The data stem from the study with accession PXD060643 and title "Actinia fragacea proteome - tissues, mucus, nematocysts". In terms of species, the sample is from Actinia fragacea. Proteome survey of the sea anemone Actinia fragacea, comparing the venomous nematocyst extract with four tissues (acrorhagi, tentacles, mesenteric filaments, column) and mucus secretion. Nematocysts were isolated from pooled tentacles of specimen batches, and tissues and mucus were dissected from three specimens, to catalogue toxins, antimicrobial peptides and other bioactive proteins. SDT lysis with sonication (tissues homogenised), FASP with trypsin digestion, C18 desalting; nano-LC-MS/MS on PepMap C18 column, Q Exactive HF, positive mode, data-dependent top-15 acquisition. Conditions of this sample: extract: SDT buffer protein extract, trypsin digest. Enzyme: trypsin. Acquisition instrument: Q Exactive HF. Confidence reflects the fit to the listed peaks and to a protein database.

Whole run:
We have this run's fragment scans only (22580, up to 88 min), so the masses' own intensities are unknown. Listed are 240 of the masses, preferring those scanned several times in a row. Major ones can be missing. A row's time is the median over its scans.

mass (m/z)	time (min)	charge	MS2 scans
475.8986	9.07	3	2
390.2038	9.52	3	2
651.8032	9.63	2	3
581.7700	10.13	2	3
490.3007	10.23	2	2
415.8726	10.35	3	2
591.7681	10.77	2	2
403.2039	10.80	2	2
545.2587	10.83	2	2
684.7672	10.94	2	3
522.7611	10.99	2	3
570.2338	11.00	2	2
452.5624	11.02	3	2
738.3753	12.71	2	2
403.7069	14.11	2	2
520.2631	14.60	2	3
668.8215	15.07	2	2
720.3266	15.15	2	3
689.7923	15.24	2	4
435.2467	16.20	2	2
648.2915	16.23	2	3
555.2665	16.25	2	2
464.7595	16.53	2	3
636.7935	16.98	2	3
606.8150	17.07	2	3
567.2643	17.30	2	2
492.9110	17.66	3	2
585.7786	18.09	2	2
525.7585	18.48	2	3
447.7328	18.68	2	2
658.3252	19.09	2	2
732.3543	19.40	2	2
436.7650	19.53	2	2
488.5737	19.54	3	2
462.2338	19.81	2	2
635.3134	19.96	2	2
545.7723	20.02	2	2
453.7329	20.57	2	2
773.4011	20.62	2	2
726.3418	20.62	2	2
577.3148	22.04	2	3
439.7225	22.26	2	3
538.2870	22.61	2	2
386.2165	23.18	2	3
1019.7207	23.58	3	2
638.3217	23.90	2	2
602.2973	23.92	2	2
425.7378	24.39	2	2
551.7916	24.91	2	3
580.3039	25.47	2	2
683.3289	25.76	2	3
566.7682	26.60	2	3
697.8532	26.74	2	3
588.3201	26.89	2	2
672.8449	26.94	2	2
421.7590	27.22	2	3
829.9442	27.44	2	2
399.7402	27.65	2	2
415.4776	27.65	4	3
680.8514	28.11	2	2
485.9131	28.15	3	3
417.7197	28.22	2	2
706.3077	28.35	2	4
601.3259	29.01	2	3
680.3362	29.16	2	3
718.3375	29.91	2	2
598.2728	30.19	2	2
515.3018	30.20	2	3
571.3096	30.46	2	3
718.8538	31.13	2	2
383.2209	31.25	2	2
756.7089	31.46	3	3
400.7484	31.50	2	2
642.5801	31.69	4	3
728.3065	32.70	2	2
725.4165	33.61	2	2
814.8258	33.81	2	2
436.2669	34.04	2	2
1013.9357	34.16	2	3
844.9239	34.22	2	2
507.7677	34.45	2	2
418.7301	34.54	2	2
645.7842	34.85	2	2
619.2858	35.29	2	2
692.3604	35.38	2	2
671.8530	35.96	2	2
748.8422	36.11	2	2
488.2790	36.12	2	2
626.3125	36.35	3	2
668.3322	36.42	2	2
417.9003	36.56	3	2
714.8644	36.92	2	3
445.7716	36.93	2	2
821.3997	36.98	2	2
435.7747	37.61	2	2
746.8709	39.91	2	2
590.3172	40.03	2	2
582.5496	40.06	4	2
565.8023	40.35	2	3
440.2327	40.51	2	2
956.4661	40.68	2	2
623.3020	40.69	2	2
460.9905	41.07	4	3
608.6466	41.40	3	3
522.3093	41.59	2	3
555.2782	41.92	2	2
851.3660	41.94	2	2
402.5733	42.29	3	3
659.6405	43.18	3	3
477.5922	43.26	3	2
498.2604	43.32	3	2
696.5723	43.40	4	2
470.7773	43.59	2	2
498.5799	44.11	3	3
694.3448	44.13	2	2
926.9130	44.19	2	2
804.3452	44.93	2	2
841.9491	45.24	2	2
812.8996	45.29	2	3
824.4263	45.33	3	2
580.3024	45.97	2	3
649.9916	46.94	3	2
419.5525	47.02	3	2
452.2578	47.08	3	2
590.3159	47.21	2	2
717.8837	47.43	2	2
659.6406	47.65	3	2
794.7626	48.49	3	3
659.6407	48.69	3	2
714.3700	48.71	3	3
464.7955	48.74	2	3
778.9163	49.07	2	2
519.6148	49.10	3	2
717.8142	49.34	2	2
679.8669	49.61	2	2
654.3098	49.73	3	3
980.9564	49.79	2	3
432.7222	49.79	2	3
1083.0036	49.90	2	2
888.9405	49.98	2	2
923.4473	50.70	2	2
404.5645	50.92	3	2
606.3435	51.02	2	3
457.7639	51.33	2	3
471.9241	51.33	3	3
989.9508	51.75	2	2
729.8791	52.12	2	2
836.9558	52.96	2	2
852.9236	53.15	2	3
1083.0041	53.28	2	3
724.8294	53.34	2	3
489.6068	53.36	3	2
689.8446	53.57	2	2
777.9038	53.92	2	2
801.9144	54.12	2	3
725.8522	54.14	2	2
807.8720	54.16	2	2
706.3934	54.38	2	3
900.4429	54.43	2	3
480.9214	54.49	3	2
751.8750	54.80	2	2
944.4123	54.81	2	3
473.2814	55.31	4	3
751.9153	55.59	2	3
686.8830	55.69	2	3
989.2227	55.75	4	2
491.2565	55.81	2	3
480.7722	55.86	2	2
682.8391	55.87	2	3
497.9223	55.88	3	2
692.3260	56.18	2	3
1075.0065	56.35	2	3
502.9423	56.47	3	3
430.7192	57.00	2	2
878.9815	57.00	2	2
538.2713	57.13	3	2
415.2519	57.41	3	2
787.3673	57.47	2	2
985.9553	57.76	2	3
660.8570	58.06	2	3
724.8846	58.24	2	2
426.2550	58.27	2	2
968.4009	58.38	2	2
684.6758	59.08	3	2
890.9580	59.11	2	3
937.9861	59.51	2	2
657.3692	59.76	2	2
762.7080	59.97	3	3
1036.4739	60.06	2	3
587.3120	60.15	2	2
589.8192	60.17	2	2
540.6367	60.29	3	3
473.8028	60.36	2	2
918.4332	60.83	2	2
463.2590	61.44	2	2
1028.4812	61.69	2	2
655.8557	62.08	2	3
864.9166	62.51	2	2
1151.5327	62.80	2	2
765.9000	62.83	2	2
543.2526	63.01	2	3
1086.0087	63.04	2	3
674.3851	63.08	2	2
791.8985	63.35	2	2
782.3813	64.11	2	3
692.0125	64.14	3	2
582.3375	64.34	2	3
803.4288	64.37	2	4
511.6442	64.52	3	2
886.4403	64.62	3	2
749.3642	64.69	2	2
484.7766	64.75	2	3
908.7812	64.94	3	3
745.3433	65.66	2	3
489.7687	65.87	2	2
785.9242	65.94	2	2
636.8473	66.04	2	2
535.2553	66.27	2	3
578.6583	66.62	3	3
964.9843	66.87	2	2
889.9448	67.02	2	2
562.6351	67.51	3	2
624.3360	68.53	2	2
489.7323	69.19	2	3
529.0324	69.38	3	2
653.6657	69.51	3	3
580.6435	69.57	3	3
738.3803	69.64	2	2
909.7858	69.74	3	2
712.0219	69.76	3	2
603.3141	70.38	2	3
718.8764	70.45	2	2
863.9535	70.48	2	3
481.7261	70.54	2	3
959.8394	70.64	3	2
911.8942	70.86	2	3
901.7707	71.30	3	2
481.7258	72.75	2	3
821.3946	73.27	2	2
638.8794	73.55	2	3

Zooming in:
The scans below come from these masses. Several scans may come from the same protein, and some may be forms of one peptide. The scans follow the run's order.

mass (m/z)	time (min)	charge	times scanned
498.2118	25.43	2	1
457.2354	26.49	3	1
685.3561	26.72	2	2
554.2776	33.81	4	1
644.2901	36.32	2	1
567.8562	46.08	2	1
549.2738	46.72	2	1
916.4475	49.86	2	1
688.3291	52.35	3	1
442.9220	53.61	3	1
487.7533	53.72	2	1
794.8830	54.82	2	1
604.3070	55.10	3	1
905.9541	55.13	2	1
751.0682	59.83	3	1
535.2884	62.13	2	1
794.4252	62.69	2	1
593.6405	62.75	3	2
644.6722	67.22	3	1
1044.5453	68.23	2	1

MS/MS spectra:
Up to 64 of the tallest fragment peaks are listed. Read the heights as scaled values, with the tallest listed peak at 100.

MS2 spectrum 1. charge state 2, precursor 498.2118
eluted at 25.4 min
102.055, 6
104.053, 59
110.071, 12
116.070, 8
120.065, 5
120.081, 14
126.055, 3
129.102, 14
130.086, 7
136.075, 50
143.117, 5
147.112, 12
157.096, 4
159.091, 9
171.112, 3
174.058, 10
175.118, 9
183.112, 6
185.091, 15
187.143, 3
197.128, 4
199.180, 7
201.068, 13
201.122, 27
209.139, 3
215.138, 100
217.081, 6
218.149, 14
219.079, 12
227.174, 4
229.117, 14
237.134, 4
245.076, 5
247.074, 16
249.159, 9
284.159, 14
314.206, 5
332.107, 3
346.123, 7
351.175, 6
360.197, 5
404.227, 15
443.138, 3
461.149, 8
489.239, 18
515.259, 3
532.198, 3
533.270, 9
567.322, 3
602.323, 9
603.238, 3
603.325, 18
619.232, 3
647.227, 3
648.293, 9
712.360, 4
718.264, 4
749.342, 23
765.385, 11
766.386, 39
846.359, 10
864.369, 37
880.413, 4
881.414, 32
Labelled peaks:
147.112 y(1)
218.149 y(2)
404.227 y(3)
533.270 y(4)
648.293 y(5)
749.342 y(6)
864.369 y(7)
247.074 b(2)
129.102 y(1)-H2O
130.086 y(1)-NH3
201.122 y(2)-NH3
515.259 y(4)-H2O
846.359 y(7)-H2O
219.079 a(2)
332.107 int. DTD
346.123 int. TDE
461.149 int. DTDE
532.198 int. TDEW
102.055 immonium E
104.053 immonium M
159.091 immonium W
What it could be: {"MDTDEWAK": 0.99}
From: Uncharacterized protein LOC116306811 (LOC116306811, A0A6P8J433, Actinia tenebrosa)

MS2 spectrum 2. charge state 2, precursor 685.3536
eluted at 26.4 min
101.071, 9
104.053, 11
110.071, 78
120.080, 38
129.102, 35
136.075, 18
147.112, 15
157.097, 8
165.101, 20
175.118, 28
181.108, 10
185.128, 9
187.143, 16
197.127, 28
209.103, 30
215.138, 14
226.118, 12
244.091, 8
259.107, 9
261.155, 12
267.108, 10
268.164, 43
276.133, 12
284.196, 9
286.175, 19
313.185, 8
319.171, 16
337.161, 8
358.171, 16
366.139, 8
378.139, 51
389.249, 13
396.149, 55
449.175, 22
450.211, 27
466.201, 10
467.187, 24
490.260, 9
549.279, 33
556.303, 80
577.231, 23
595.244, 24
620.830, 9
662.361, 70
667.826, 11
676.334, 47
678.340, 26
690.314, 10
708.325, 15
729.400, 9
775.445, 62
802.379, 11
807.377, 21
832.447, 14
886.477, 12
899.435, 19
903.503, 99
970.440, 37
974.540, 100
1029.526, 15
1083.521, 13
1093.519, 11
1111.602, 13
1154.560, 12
Labelled peaks:
175.118 y(1)
319.171 y(3)
450.211 y(4)
549.279 y(5)
662.361 y(6)
775.445 y(7)
903.503 y(8)
974.540 y(9)
1111.602 y(10)
556.303 y(10)^2
620.830 y(11)^2
396.149 b(3)
467.187 b(4)
595.244 b(5)
708.325 b(6)
886.477 y(8)-NH3
378.139 b(3)-H2O
449.175 b(4)-H2O
577.231 b(5)-H2O
690.314 b(6)-H2O
676.334 p-H2O^2
181.108 int. HA-CO
209.103 int. HA
267.108 int. EH
313.185 int. AQI
337.161 int. HAQ
466.201 int. EHAQ
101.071 immonium Q
104.053 immonium M
110.071 immonium H
What it could be: {"EEHAQIIVMGSR": 0.90}
From: Uncharacterized protein LOC116306811 (LOC116306811, A0A6P8J433, Actinia tenebrosa)

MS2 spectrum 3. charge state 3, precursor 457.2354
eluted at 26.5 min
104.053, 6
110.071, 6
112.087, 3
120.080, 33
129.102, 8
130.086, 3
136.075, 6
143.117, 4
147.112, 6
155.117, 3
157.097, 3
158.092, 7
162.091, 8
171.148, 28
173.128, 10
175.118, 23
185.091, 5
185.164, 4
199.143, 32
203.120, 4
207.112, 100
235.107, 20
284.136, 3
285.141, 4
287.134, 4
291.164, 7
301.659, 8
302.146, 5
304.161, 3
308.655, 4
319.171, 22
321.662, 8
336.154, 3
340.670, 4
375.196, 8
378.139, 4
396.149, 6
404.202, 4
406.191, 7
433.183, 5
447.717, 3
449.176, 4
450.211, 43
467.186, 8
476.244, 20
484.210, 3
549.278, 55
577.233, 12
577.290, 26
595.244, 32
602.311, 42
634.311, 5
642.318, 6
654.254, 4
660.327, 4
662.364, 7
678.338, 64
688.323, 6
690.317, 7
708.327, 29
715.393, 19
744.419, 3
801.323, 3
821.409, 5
Same neutral mass as scan 2, in a different charge state and at about the same time. Shared peaks include scan 2's b(4), b(5), b(6), y(1), y(3), y(4), y(5) and y(6).
Labelled peaks:
175.118 y(1)
319.171 y(3)
450.211 y(4)
549.278 y(5)
662.364 y(6)
396.149 b(3)
467.186 b(4)
595.244 b(5)
708.327 b(6)
821.409 b(7)
158.092 y(1)-NH3
302.146 y(3)-NH3
433.183 y(4)-NH3
378.139 b(3)-H2O
449.176 b(4)-H2O
577.233 b(5)-H2O
690.317 b(6)-H2O
104.053 immonium M
110.071 immonium H
112.087 immonium R-NH3
What it could be: {"EEHAQIIVMGSR": 0.99}
From: Uncharacterized protein LOC116306811 (LOC116306811, A0A6P8J433, Actinia tenebrosa)
Another precursor seems to contribute: VVIPVDGSK, 2+, precursor 457.27. Ions: y(1) 147.112, b(2) 199.143, y(3) 291.164, y(4) 406.191, y(6) 602.311, y(7) 715.393

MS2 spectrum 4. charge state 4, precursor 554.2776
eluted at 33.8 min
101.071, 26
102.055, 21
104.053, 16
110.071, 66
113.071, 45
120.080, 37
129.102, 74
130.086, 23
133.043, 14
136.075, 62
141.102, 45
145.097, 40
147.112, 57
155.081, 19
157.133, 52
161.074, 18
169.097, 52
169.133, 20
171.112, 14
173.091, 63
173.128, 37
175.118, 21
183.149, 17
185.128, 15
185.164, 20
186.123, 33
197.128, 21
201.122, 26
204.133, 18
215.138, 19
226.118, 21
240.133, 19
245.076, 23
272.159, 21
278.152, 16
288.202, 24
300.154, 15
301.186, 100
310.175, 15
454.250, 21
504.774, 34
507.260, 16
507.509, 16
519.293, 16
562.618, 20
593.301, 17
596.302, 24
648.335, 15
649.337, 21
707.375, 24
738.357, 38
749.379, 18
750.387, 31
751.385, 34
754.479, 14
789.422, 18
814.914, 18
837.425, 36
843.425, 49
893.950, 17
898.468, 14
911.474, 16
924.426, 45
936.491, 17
Labelled peaks: no assignments
What it could be: none found

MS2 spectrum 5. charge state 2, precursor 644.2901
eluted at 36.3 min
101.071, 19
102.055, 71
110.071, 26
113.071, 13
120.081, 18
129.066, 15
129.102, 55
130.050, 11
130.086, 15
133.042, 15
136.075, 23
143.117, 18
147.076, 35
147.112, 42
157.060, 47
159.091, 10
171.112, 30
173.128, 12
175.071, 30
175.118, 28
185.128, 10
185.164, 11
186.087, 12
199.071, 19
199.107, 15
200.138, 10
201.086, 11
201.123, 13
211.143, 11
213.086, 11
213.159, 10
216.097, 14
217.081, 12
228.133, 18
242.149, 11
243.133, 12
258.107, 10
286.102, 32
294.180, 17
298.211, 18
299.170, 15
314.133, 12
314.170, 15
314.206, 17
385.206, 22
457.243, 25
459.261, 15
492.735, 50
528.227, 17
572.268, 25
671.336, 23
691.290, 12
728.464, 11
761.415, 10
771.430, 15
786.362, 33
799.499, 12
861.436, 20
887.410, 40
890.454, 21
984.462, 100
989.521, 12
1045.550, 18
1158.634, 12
Labelled peaks:
147.112 y(1)
294.180 y(2)
457.243 y(3)
572.268 y(4)
671.336 y(5)
786.362 y(6)
887.410 y(7)
984.462 y(8)
492.735 y(8)^2
175.071 b(2)
129.102 y(1)-H2O
130.086 y(1)-NH3
157.060 b(2)-H2O
286.102 b(3)-H2O
147.076 a(2)
171.112 int. PT-CO
199.071 int. SE-H2O
199.107 int. PT
217.081 int. SE
314.133 int. SEP
528.227 int. PTDVD
691.290 int. PTDVDY
102.055 immonium E
120.081 immonium F
136.075 immonium Y
What it could be: {"SSEPTDVDYFK": 0.99}
From: Xylose isomerase (LOC116290900, A0A6P8HMK7, Actinia tenebrosa)

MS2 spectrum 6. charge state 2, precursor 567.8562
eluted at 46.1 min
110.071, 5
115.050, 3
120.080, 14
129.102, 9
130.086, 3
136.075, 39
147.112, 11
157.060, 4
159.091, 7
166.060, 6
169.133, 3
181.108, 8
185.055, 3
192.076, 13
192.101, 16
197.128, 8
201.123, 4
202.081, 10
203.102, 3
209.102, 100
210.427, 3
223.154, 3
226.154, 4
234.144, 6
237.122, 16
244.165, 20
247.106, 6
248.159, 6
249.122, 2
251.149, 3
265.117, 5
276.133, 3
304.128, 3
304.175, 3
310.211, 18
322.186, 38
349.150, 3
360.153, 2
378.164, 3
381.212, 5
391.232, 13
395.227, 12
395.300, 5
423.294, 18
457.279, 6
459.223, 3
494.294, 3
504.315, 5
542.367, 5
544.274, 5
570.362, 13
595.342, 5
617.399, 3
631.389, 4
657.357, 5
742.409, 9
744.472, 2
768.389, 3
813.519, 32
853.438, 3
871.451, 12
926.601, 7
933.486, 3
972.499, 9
Labelled peaks:
147.112 y(1)
244.165 y(2)
391.232 y(3)
504.315 y(4)
617.399 y(5)
813.519 y(7)
926.601 y(8)
209.102 b(2)
322.186 b(3)
631.389 b(6)
744.472 b(7)
129.102 y(1)-H2O
130.086 y(1)-NH3
226.154 y(2)-H2O
304.175 b(3)-H2O
181.108 a(2)
169.133 int. PV-CO
197.128 int. PV
223.154 int. HI-CO
251.149 int. HI
310.211 int. IPV
423.294 int. IPVI
570.362 int. PVIIF
110.071 immonium H
120.080 immonium F
What it could be: {"AHIPVIIFPK": 0.99}
From: Uncharacterized protein LOC116306811 (LOC116306811, A0A6P8J433, Actinia tenebrosa)

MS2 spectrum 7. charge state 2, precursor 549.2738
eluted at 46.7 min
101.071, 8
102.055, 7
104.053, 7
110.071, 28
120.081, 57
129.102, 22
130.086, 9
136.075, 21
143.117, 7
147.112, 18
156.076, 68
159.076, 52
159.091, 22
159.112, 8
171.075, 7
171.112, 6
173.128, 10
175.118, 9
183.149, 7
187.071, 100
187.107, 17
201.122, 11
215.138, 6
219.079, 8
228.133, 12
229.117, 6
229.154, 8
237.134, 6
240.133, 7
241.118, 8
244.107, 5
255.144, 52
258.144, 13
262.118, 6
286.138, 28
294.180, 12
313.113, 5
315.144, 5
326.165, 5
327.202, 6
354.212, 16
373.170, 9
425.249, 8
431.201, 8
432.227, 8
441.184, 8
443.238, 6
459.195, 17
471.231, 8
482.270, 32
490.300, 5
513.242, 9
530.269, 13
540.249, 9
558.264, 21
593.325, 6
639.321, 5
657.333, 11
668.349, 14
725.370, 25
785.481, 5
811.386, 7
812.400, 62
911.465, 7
Labelled peaks:
156.076 y(1)
255.144 y(2)
354.212 y(3)
425.249 y(4)
482.270 y(5)
668.349 y(6)
725.370 y(7)
812.400 y(8)
911.465 y(9)
187.071 b(2)
286.138 b(3)
373.170 b(4)
237.134 y(2)-H2O
159.076 a(2)
258.144 a(3)
143.117 int. AV-CO
159.112 int. VS-CO
171.112 int. AV
187.107 int. VS
228.133 int. GAV
244.107 int. GW
315.144 int. WGA
327.202 int. GAVV
110.071 immonium H
159.091 immonium W
What it could be: {"DAVSGWGAVVH": 0.99}
From: Proteasome subunit beta (LOC116295665, A0A6P8HVM2, Actinia tenebrosa)

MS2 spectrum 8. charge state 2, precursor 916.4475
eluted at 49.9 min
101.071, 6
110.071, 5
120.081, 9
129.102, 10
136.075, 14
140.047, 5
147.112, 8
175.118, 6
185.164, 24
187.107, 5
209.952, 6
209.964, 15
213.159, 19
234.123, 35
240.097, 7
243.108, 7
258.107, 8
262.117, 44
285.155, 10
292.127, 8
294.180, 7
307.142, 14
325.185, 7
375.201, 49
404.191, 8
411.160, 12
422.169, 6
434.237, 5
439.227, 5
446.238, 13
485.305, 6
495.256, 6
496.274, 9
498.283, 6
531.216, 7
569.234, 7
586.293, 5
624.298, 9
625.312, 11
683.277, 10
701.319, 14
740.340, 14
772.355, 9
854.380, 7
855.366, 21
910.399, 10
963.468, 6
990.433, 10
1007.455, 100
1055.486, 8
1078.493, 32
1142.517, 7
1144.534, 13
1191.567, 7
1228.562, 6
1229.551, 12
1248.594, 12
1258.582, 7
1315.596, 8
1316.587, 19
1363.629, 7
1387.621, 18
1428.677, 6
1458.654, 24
Labelled peaks:
147.112 y(1)
307.142 y(2)
422.169 y(3)
569.234 y(4)
683.277 y(5)
910.399 y(8)
1007.455 y(9)
1078.493 y(10)
1191.567 y(11)
1248.594 y(12)
213.159 b(2)
129.102 y(1)-H2O
990.433 y(9)-NH3
624.298 b(6)-NH3
185.164 a(2)
285.155 int. NGL
325.185 int. PGGL
375.201 int. LNF
439.227 int. PGGLN
586.293 int. PGGLNF
101.071 immonium Q
120.081 immonium F
What it could be: {"VIEQNGLAPGGLNFDC[+57.0215]K": 0.90}
From: Xylose isomerase (LOC116290900, A0A6P8HMK7, Actinia tenebrosa)

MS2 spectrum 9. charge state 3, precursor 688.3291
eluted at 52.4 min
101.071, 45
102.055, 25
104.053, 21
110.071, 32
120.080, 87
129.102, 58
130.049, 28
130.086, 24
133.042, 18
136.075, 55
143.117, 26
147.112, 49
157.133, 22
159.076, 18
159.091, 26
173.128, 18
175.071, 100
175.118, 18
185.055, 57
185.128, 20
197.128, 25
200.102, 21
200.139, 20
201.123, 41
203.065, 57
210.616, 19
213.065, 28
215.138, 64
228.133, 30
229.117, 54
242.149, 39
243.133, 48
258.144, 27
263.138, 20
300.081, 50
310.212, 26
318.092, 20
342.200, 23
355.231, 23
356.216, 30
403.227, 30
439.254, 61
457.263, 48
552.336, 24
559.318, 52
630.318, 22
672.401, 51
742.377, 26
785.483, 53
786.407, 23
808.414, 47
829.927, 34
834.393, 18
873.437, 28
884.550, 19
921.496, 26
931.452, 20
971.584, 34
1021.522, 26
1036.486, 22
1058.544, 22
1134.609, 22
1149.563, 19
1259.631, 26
Labelled peaks:
147.112 y(1)
808.414 y(7)
921.496 y(8)
1058.544 y(9)
1259.631 y(11)
630.318 y(11)^2
786.407 y(14)^2
829.927 y(15)^2
873.437 y(16)^2
203.065 b(2)
318.092 b(3)
129.102 y(1)-H2O
130.086 y(1)-NH3
258.144 y(2)-H2O
742.377 y(13)-NH3^2
185.055 b(2)-H2O
300.081 b(3)-H2O
175.071 a(2)
101.071 immonium Q
102.055 immonium E
110.071 immonium H
120.080 immonium F
What it could be: {"DSDSSAQLSNHLSGLFQEK": 0.99}
From: Glucose-6-phosphate 1-dehydrogenase (LOC116289479, A0A6P8HAY2, Actinia tenebrosa)

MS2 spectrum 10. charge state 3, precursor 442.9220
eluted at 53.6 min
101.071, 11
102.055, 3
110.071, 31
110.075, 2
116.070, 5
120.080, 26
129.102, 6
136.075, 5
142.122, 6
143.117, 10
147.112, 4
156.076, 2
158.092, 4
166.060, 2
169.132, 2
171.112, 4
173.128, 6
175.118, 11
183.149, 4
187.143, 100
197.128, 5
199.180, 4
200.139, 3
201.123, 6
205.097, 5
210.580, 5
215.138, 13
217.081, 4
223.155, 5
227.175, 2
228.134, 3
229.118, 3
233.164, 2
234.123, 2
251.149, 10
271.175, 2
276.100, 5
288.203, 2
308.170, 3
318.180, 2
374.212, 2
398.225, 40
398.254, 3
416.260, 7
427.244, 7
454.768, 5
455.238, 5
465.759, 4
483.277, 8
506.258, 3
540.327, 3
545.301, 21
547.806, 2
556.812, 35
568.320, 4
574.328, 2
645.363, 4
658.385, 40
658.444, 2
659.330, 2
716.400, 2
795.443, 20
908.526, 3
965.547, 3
Labelled peaks:
175.118 y(1)
288.203 y(2)
416.260 y(3)
545.301 y(4)
658.385 y(5)
795.443 y(6)
398.225 y(6)^2
908.526 y(7)
454.768 y(7)^2
965.547 y(8)
483.277 y(8)^2
556.812 y(9)^2
215.138 b(2)
158.092 y(1)-NH3
271.175 y(2)-NH3
547.806 y(9)-H2O^2
197.128 b(2)-H2O
187.143 a(2)
143.117 int. GL-CO
171.112 int. GL
205.097 int. FG
223.155 int. LH-CO
251.149 int. LH
308.170 int. GLH
318.180 int. IFG
455.238 int. FGLH
101.071 immonium Q
102.055 immonium E
110.071 immonium H
120.080 immonium F
What it could be: {"TIFGLHLEQLR": 0.99}
From: Bifunctional purine biosynthesis protein ATIC (LOC116304669, A0A6P8ITK9, Actinia tenebrosa)

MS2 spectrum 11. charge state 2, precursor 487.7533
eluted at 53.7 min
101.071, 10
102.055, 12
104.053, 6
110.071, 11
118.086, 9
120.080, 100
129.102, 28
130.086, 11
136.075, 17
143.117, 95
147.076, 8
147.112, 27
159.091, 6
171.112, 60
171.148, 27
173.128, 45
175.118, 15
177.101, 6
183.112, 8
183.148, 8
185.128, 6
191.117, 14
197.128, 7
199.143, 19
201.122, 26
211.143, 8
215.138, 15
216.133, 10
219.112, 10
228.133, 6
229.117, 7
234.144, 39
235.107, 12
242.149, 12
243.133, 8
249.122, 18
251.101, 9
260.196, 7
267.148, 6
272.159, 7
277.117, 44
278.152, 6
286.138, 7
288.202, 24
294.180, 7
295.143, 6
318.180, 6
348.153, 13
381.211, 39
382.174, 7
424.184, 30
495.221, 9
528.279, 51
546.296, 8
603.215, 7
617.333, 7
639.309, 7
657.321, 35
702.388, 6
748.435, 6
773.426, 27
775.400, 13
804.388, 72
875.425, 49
Labelled peaks:
147.112 y(1)
234.144 y(2)
381.211 y(3)
528.279 y(4)
657.321 y(5)
804.388 y(6)
875.425 y(7)
171.112 b(2)
318.180 b(3)
129.102 y(1)-H2O
130.086 y(1)-NH3
216.133 y(2)-H2O
639.309 y(5)-H2O
143.117 a(2)
191.117 int. AF-CO
219.112 int. AF
235.107 int. FS
249.122 int. FE-CO
267.148 int. FF-CO
277.117 int. FE
295.143 int. FF
348.153 int. AFE
382.174 int. FFS
424.184 int. FEF
495.221 int. AFEF
102.055 immonium E
120.080 immonium F
What it could be: {"VAFEFFSK": 0.99}
From: Xylose isomerase (LOC116290900, A0A6P8HMK7, Actinia tenebrosa)

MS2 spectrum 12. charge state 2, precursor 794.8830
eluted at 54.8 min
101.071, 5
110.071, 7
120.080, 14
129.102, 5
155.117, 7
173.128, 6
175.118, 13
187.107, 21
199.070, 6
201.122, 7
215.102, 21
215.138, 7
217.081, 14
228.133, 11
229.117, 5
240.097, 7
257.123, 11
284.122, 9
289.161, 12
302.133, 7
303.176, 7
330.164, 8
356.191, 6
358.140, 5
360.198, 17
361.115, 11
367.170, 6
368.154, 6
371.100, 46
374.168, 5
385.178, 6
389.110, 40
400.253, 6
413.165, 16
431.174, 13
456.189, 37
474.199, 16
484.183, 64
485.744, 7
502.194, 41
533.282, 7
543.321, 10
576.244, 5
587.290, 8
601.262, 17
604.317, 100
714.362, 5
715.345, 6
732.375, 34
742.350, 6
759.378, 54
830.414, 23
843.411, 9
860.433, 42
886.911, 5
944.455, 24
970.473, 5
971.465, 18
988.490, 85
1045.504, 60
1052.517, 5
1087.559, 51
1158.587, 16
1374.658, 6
Labelled peaks:
175.118 y(1)
289.161 y(3)
533.282 y(5)
759.378 y(7)
830.414 y(8)
944.455 y(9)
1045.504 y(10)
1158.587 y(11)
1374.658 y(13)
215.102 b(2)
302.133 b(3)
431.174 b(4)
742.350 y(7)-NH3
284.122 b(3)-H2O
413.165 b(4)-H2O
187.107 a(2)
228.133 int. LGG
330.164 int. SEI
358.140 int. PEM
What it could be: {"DVSEITNAPEMLGGR": 0.99}
From: Bifunctional purine biosynthesis protein ATIC (LOC116304669, A0A6P8ITK9, Actinia tenebrosa)

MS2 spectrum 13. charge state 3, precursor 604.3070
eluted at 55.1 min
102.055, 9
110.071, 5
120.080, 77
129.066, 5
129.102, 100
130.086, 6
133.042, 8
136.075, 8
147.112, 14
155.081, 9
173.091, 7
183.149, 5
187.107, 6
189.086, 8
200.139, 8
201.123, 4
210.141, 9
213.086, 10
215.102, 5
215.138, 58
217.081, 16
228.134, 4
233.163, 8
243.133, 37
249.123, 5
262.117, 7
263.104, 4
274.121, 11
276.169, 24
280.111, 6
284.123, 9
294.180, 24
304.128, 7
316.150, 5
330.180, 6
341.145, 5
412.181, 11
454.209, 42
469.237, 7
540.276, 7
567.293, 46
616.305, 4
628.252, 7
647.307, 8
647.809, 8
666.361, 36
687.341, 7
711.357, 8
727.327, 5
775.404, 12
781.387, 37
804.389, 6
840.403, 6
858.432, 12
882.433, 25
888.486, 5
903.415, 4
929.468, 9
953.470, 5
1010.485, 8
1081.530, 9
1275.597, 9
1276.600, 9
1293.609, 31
Labelled peaks:
147.112 y(1)
294.180 y(2)
454.209 y(3)
567.293 y(4)
666.361 y(5)
781.387 y(6)
882.433 y(7)
953.470 y(8)
1010.485 y(9)
1081.530 y(10)
1293.609 y(12)
647.307 y(12)^2
711.357 y(13)^2
243.133 b(2)
858.432 b(8)
929.468 b(9)
129.102 y(1)-H2O
130.086 y(1)-NH3
276.169 y(2)-H2O
1275.597 y(12)-H2O
840.403 y(15)-H2O^2
215.138 a(2)
129.066 int. AG
155.081 int. AT-H2O
173.091 int. AT
187.107 int. DV-CO
189.086 int. TD-CO
213.086 int. PD
215.102 int. DV
217.081 int. TD
274.121 int. LC[+57.0215]
284.123 int. PDA
316.150 int. TDV
341.145 int. PDAG
412.181 int. PDAGA
102.055 immonium E
120.080 immonium F
133.042 immonium C(cam)
647.809 y(12)^2+i
1276.600 y(12)-H2O+i
What it could be: {"IEFKPDAGATDVLC[+57.0215]FK": 0.99}
From: Xylose isomerase (LOC116290900, A0A6P8HMK7, Actinia tenebrosa)

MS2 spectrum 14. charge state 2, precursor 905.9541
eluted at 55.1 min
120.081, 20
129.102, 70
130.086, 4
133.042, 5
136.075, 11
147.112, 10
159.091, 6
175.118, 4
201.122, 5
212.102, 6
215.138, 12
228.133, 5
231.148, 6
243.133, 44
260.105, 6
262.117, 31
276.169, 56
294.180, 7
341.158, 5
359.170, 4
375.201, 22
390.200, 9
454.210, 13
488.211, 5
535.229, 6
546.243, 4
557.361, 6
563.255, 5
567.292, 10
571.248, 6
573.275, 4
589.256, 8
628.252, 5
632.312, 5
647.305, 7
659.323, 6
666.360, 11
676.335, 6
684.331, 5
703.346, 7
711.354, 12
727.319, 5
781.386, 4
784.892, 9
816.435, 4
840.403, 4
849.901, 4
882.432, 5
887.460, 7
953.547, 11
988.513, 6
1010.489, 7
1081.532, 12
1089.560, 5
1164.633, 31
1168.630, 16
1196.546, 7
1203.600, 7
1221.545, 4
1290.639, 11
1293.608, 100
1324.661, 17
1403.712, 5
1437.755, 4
The same neutral mass as scan 13, in a different charge state and at about the same time. Recurring here: scan 13's y(5), y(6), y(7), y(9), y(10), y(12), y(12)^2 and y(13)^2.
Labelled peaks:
147.112 y(1)
294.180 y(2)
454.210 y(3)
567.292 y(4)
666.360 y(5)
781.386 y(6)
882.432 y(7)
1010.489 y(9)
1081.532 y(10)
1196.546 y(11)
1293.608 y(12)
647.305 y(12)^2
711.354 y(13)^2
784.892 y(14)^2
243.133 b(2)
390.200 b(3)
573.275 b(11)^2
129.102 y(1)-H2O
130.086 y(1)-NH3
276.169 y(2)-H2O
840.403 y(15)-H2O^2
215.138 a(2)
488.211 int. DVLC[+57.0215]
120.081 immonium F
133.042 immonium C(cam)
What it could be: {"IEFKPDAGATDVLC[+57.0215]FK": 0.99}
From: Xylose isomerase (LOC116290900, A0A6P8HMK7, Actinia tenebrosa)

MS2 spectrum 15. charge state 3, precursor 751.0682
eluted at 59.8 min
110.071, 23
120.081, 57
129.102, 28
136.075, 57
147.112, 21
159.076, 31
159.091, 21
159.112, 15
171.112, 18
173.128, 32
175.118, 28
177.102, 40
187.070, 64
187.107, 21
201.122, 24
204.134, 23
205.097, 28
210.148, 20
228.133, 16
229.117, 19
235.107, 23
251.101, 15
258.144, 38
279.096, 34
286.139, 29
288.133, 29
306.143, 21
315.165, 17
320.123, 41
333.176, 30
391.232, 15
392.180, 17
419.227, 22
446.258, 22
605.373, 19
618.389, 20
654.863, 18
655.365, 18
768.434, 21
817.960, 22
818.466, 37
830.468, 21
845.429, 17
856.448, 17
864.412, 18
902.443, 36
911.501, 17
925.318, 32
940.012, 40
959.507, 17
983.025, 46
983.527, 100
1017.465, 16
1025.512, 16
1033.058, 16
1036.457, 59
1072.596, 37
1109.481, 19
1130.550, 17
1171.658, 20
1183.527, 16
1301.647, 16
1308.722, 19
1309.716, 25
Labelled peaks:
175.118 y(1)
618.389 y(5)
830.468 y(7)
959.507 y(8)
1072.596 y(9)
1171.658 y(10)
1308.722 y(11)
654.863 y(11)^2
817.960 y(15)^2
983.025 y(18)^2
187.070 b(2)
286.139 b(3)
159.076 a(2)
258.144 a(3)
228.133 int. GAV
315.165 int. AVSG
110.071 immonium H
159.091 immonium W
655.365 y(11)^2+i
818.466 y(15)^2+i
983.527 y(18)^2+i
1309.716 y(11)+i
What it could be: {"DAVSGWGAVVHVIEPDKITTR isolated at M+1": 0.99}
From: Proteasome subunit beta (LOC116295665, A0A6P8HVM2, Actinia tenebrosa)

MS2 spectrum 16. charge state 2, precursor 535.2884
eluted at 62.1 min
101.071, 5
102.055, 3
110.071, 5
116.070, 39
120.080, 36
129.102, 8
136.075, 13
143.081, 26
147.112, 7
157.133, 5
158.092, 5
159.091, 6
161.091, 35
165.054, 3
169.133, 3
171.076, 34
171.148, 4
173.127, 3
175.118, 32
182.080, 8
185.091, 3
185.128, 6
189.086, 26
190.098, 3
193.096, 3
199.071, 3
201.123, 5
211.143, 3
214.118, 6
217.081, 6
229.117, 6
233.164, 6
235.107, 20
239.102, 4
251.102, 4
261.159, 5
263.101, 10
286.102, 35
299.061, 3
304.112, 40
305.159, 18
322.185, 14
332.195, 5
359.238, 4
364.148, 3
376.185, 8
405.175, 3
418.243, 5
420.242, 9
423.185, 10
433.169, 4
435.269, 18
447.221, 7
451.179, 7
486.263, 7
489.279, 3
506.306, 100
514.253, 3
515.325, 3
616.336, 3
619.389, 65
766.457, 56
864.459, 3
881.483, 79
Labelled peaks:
175.118 y(1)
322.185 y(2)
435.269 y(3)
506.306 y(4)
619.389 y(5)
766.457 y(6)
881.483 y(7)
189.086 b(2)
304.112 b(3)
451.179 b(4)
158.092 y(1)-NH3
305.159 y(2)-NH3
418.243 y(3)-NH3
489.279 y(4)-NH3
864.459 y(7)-NH3
171.076 b(2)-H2O
286.102 b(3)-H2O
433.169 b(4)-H2O
161.091 a(2)
423.185 a(4)
157.133 int. IA-CO
185.128 int. IA
199.071 int. TD-H2O
217.081 int. TD
233.164 int. FI-CO
235.107 int. DF-CO
261.159 int. FI
263.101 int. DF
332.195 int. FIA
364.148 int. TDF
376.185 int. DFI
447.221 int. DFIA
120.080 immonium F
What it could be: {"STDFIAIFR": 0.99}
From: Calretinin-like isoform X1 (LOC116306418, A0A6P8IY05, Actinia tenebrosa)

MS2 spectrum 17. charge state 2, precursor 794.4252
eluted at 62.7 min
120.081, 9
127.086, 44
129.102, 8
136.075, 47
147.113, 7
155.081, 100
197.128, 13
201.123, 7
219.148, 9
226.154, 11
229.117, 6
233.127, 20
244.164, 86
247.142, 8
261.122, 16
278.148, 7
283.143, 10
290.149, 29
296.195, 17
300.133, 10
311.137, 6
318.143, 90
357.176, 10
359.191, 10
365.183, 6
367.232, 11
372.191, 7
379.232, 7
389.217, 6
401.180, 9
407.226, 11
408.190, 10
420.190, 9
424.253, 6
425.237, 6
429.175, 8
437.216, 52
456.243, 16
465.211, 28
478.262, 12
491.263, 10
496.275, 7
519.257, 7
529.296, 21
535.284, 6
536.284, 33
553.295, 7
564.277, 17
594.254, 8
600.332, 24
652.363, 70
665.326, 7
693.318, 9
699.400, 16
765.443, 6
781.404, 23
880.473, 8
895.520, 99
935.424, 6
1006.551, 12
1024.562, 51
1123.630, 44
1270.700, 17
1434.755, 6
Labelled peaks:
147.113 y(1)
244.164 y(2)
359.191 y(3)
529.296 y(5)
600.332 y(6)
699.400 y(7)
895.520 y(9)
1024.562 y(10)
1123.630 y(11)
1270.700 y(12)
155.081 b(2)
318.143 b(3)
465.211 b(4)
564.277 b(5)
693.318 b(6)
129.102 y(1)-H2O
226.154 y(2)-H2O
1006.551 y(10)-H2O
300.133 b(3)-H2O
127.086 a(2)
290.149 a(3)
437.216 a(4)
536.284 a(5)
665.326 a(6)
197.128 int. PV
201.123 int. VE-CO
219.148 int. FV-CO
229.117 int. VE
233.127 int. PY-CO
247.142 int. FV
261.122 int. PY
283.143 int. YF-CO
296.195 int. PVV
311.137 int. YF
357.176 int. AGLD
367.232 int. PVVA
408.190 int. PYF
424.253 int. PVVAG
425.237 int. VEPV
120.081 immonium F
136.075 immonium Y
What it could be: {"GPYFVEPVVAGLDPK": 0.99}
From: Proteasome subunit beta (LOC116295665, A0A6P8HVM2, Actinia tenebrosa)

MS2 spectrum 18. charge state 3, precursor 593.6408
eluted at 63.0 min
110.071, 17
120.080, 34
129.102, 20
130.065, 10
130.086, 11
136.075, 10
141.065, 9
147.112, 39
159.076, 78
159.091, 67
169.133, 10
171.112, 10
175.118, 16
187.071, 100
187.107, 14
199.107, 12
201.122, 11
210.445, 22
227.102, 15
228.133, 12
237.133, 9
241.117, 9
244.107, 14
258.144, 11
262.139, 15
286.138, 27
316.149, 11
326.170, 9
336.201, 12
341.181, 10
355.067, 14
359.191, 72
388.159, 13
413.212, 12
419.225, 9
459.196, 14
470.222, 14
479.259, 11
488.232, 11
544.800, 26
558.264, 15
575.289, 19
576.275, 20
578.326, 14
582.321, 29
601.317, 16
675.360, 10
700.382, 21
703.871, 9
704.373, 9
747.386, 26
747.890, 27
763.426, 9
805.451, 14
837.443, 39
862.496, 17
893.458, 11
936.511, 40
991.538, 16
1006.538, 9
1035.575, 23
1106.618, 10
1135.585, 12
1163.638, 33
Against scan 7, the neutral mass is about 681.37 Da heavier. Recurring here: that scan's b(2) and b(3). Moved by the same mass: scan 7's y(1) to 837.443 (y(7) here), y(2) to 936.511 (y(8) here), y(3) to 1035.575 (y(9) here), y(4) to 1106.618 (y(10) here), y(5) to 1163.638 (y(11) here).
Labelled peaks:
147.112 y(1)
262.139 y(2)
359.191 y(3)
488.232 y(4)
601.317 y(5)
700.382 y(6)
837.443 y(7)
419.225 y(7)^2
936.511 y(8)
1035.575 y(9)
1106.618 y(10)
1163.638 y(11)
582.321 y(11)^2
675.360 y(12)^2
703.871 y(13)^2
747.386 y(14)^2
187.071 b(2)
286.138 b(3)
129.102 y(1)-H2O
130.086 y(1)-NH3
341.181 y(3)-H2O
470.222 y(4)-H2O
544.800 y(10)-H2O^2
159.076 a(2)
258.144 a(3)
171.112 int. AV
187.107 int. VS
199.107 int. EP-CO
227.102 int. EP
228.133 int. GAV
237.133 int. VH
244.107 int. GW
336.201 int. VVH
388.159 int. SGWG
479.259 int. HVIE
110.071 immonium H
159.091 immonium W
704.373 y(13)^2+i
747.890 y(14)^2+i
What it could be: {"DAVSGWGAVVHVIEPDK": 0.99}
From: Proteasome subunit beta (LOC116295665, A0A6P8HVM2, Actinia tenebrosa)

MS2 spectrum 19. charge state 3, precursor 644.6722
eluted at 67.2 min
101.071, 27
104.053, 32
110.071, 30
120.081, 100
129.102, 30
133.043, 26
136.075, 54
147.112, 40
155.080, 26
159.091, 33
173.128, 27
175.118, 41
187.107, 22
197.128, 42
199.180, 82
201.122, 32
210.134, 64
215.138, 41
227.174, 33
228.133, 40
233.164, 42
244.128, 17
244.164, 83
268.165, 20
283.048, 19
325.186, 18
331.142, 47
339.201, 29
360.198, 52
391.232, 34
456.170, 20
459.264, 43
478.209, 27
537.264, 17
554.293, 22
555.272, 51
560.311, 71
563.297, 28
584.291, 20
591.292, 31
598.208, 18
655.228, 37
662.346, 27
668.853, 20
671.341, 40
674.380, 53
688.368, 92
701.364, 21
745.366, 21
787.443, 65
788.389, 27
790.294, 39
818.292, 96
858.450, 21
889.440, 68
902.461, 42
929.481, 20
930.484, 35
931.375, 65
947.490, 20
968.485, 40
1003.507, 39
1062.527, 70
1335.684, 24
Labelled peaks:
175.118 y(1)
360.198 y(3)
459.264 y(4)
560.311 y(5)
688.368 y(6)
787.443 y(7)
902.461 y(8)
1003.507 y(9)
478.209 b(4)
591.292 b(5)
745.366 b(7)
858.450 b(8)
929.481 b(9)
671.341 y(6)-NH3
662.346 y(13)-H2O^2
233.164 a(2)
563.297 a(5)
268.165 int. GLP
325.186 int. GLPG
331.142 int. C[+57.0215]GL
339.201 int. PGLA
555.272 int. PGLATD
101.071 immonium Q
120.081 immonium F
133.043 immonium C(cam)
What it could be: {"LFC[+57.0215]GLPGLATDVQTVANR": 0.99}
From: Proteasome subunit beta (LOC116295665, A0A6P8HVM2, Actinia tenebrosa)

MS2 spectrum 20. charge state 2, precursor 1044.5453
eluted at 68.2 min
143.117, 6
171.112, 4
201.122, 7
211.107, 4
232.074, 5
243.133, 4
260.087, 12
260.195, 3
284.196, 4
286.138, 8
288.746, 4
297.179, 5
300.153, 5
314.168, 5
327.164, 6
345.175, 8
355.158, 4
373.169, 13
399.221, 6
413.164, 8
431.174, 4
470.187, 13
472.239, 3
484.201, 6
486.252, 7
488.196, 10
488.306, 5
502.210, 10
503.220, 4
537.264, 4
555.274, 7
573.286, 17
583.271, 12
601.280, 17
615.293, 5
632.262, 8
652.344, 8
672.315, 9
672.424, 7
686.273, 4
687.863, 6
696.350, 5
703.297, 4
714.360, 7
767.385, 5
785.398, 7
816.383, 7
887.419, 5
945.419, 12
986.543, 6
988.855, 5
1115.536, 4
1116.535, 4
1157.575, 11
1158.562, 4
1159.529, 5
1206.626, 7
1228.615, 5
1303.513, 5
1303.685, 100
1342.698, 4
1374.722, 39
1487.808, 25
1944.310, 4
Labelled peaks:
260.195 y(2)
488.306 y(4)
672.424 y(6)
986.543 y(9)
1206.626 y(11)
1303.685 y(12)
652.344 y(12)^2
1374.722 y(13)
687.863 y(13)^2
1487.808 y(14)
431.174 b(4)
488.196 b(5)
601.280 b(6)
714.360 b(7)
785.398 b(8)
211.107 b(2)-H2O
413.164 b(4)-H2O
470.187 b(5)-H2O
583.271 b(6)-H2O
696.350 b(7)-H2O
767.385 b(8)-H2O
201.122 a(2)
573.286 a(6)
143.117 int. GI-CO
171.112 int. GI
243.133 int. LE
260.087 int. SDG
284.196 int. GII
286.138 int. DGI
314.168 int. EAL
373.169 int. SDGI
399.221 int. DGII
503.220 int. PGYNA
632.262 int. PGYNAE
What it could be: {"EVSDGIIAPGYNAEALEVLK": 0.99}
From: Bifunctional purine biosynthesis protein ATIC (LOC116304669, A0A6P8ITK9, Actinia tenebrosa)

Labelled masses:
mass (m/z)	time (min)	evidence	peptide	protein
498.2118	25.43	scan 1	MDTDEWAK	Uncharacterized protein LOC116306811 (A0A6P8J433)
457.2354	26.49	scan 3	EEHAQIIVMGSR	Uncharacterized protein LOC116306811 (A0A6P8J433)
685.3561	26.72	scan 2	EEHAQIIVMGSR	Uncharacterized protein LOC116306811 (A0A6P8J433)
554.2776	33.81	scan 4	unlabelled	-
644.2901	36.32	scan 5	SSEPTDVDYFK	Xylose isomerase (A0A6P8HMK7)
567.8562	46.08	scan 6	AHIPVIIFPK	Uncharacterized protein LOC116306811 (A0A6P8J433)
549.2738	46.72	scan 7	DAVSGWGAVVH	Proteasome subunit beta (A0A6P8HVM2)
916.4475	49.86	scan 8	VIEQNGLAPGGLNFDC[+57.0215]K	Xylose isomerase (A0A6P8HMK7)
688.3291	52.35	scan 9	DSDSSAQLSNHLSGLFQEK	Glucose-6-phosphate 1-dehydrogenase (A0A6P8HAY2)
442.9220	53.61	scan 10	TIFGLHLEQLR	Bifunctional purine biosynthesis protein ATIC (A0A6P8ITK9)
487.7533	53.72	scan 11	VAFEFFSK	Xylose isomerase (A0A6P8HMK7)
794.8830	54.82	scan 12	DVSEITNAPEMLGGR	Bifunctional purine biosynthesis protein ATIC (A0A6P8ITK9)
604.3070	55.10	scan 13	IEFKPDAGATDVLC[+57.0215]FK	Xylose isomerase (A0A6P8HMK7)
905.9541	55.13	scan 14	IEFKPDAGATDVLC[+57.0215]FK	Xylose isomerase (A0A6P8HMK7)
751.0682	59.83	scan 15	DAVSGWGAVVHVIEPDKITTR isolated at M+1	Proteasome subunit beta (A0A6P8HVM2)
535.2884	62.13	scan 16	STDFIAIFR	Calretinin-like isoform X1 (A0A6P8IY05)
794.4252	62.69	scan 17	GPYFVEPVVAGLDPK	Proteasome subunit beta (A0A6P8HVM2)
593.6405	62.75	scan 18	DAVSGWGAVVHVIEPDK	Proteasome subunit beta (A0A6P8HVM2)
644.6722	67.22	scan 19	LFC[+57.0215]GLPGLATDVQTVANR	Proteasome subunit beta (A0A6P8HVM2)
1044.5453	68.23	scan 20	EVSDGIIAPGYNAEALEVLK	Bifunctional purine biosynthesis protein ATIC (A0A6P8ITK9)

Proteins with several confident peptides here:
- Scans 1, 2, 3 and 6: 3 peptides of Uncharacterized protein LOC116306811 (LOC116306811, A0A6P8J433, Actinia tenebrosa). These scans cover residues 59-66, 112-123 and 144-153 of its 154 residues.
- Scans 5, 8, 11, 13 and 14: 4 peptides of Xylose isomerase (LOC116290900, A0A6P8HMK7, Actinia tenebrosa). These scans cover residues 15-25, 30-45, 105-112 and 345-361 of its 456 residues.
- Scans 7, 15, 17, 18 and 19: 5 peptides of Proteasome subunit beta (LOC116295665, A0A6P8HVM2, Actinia tenebrosa). These scans cover residues 49-66, 101-115 and 178-198 of its 205 residues.
- Scans 10, 12 and 20: 3 peptides of Bifunctional purine biosynthesis protein ATIC (LOC116304669, A0A6P8ITK9, Actinia tenebrosa). These scans cover residues 54-68, 340-359 and 384-394 of its 597 residues.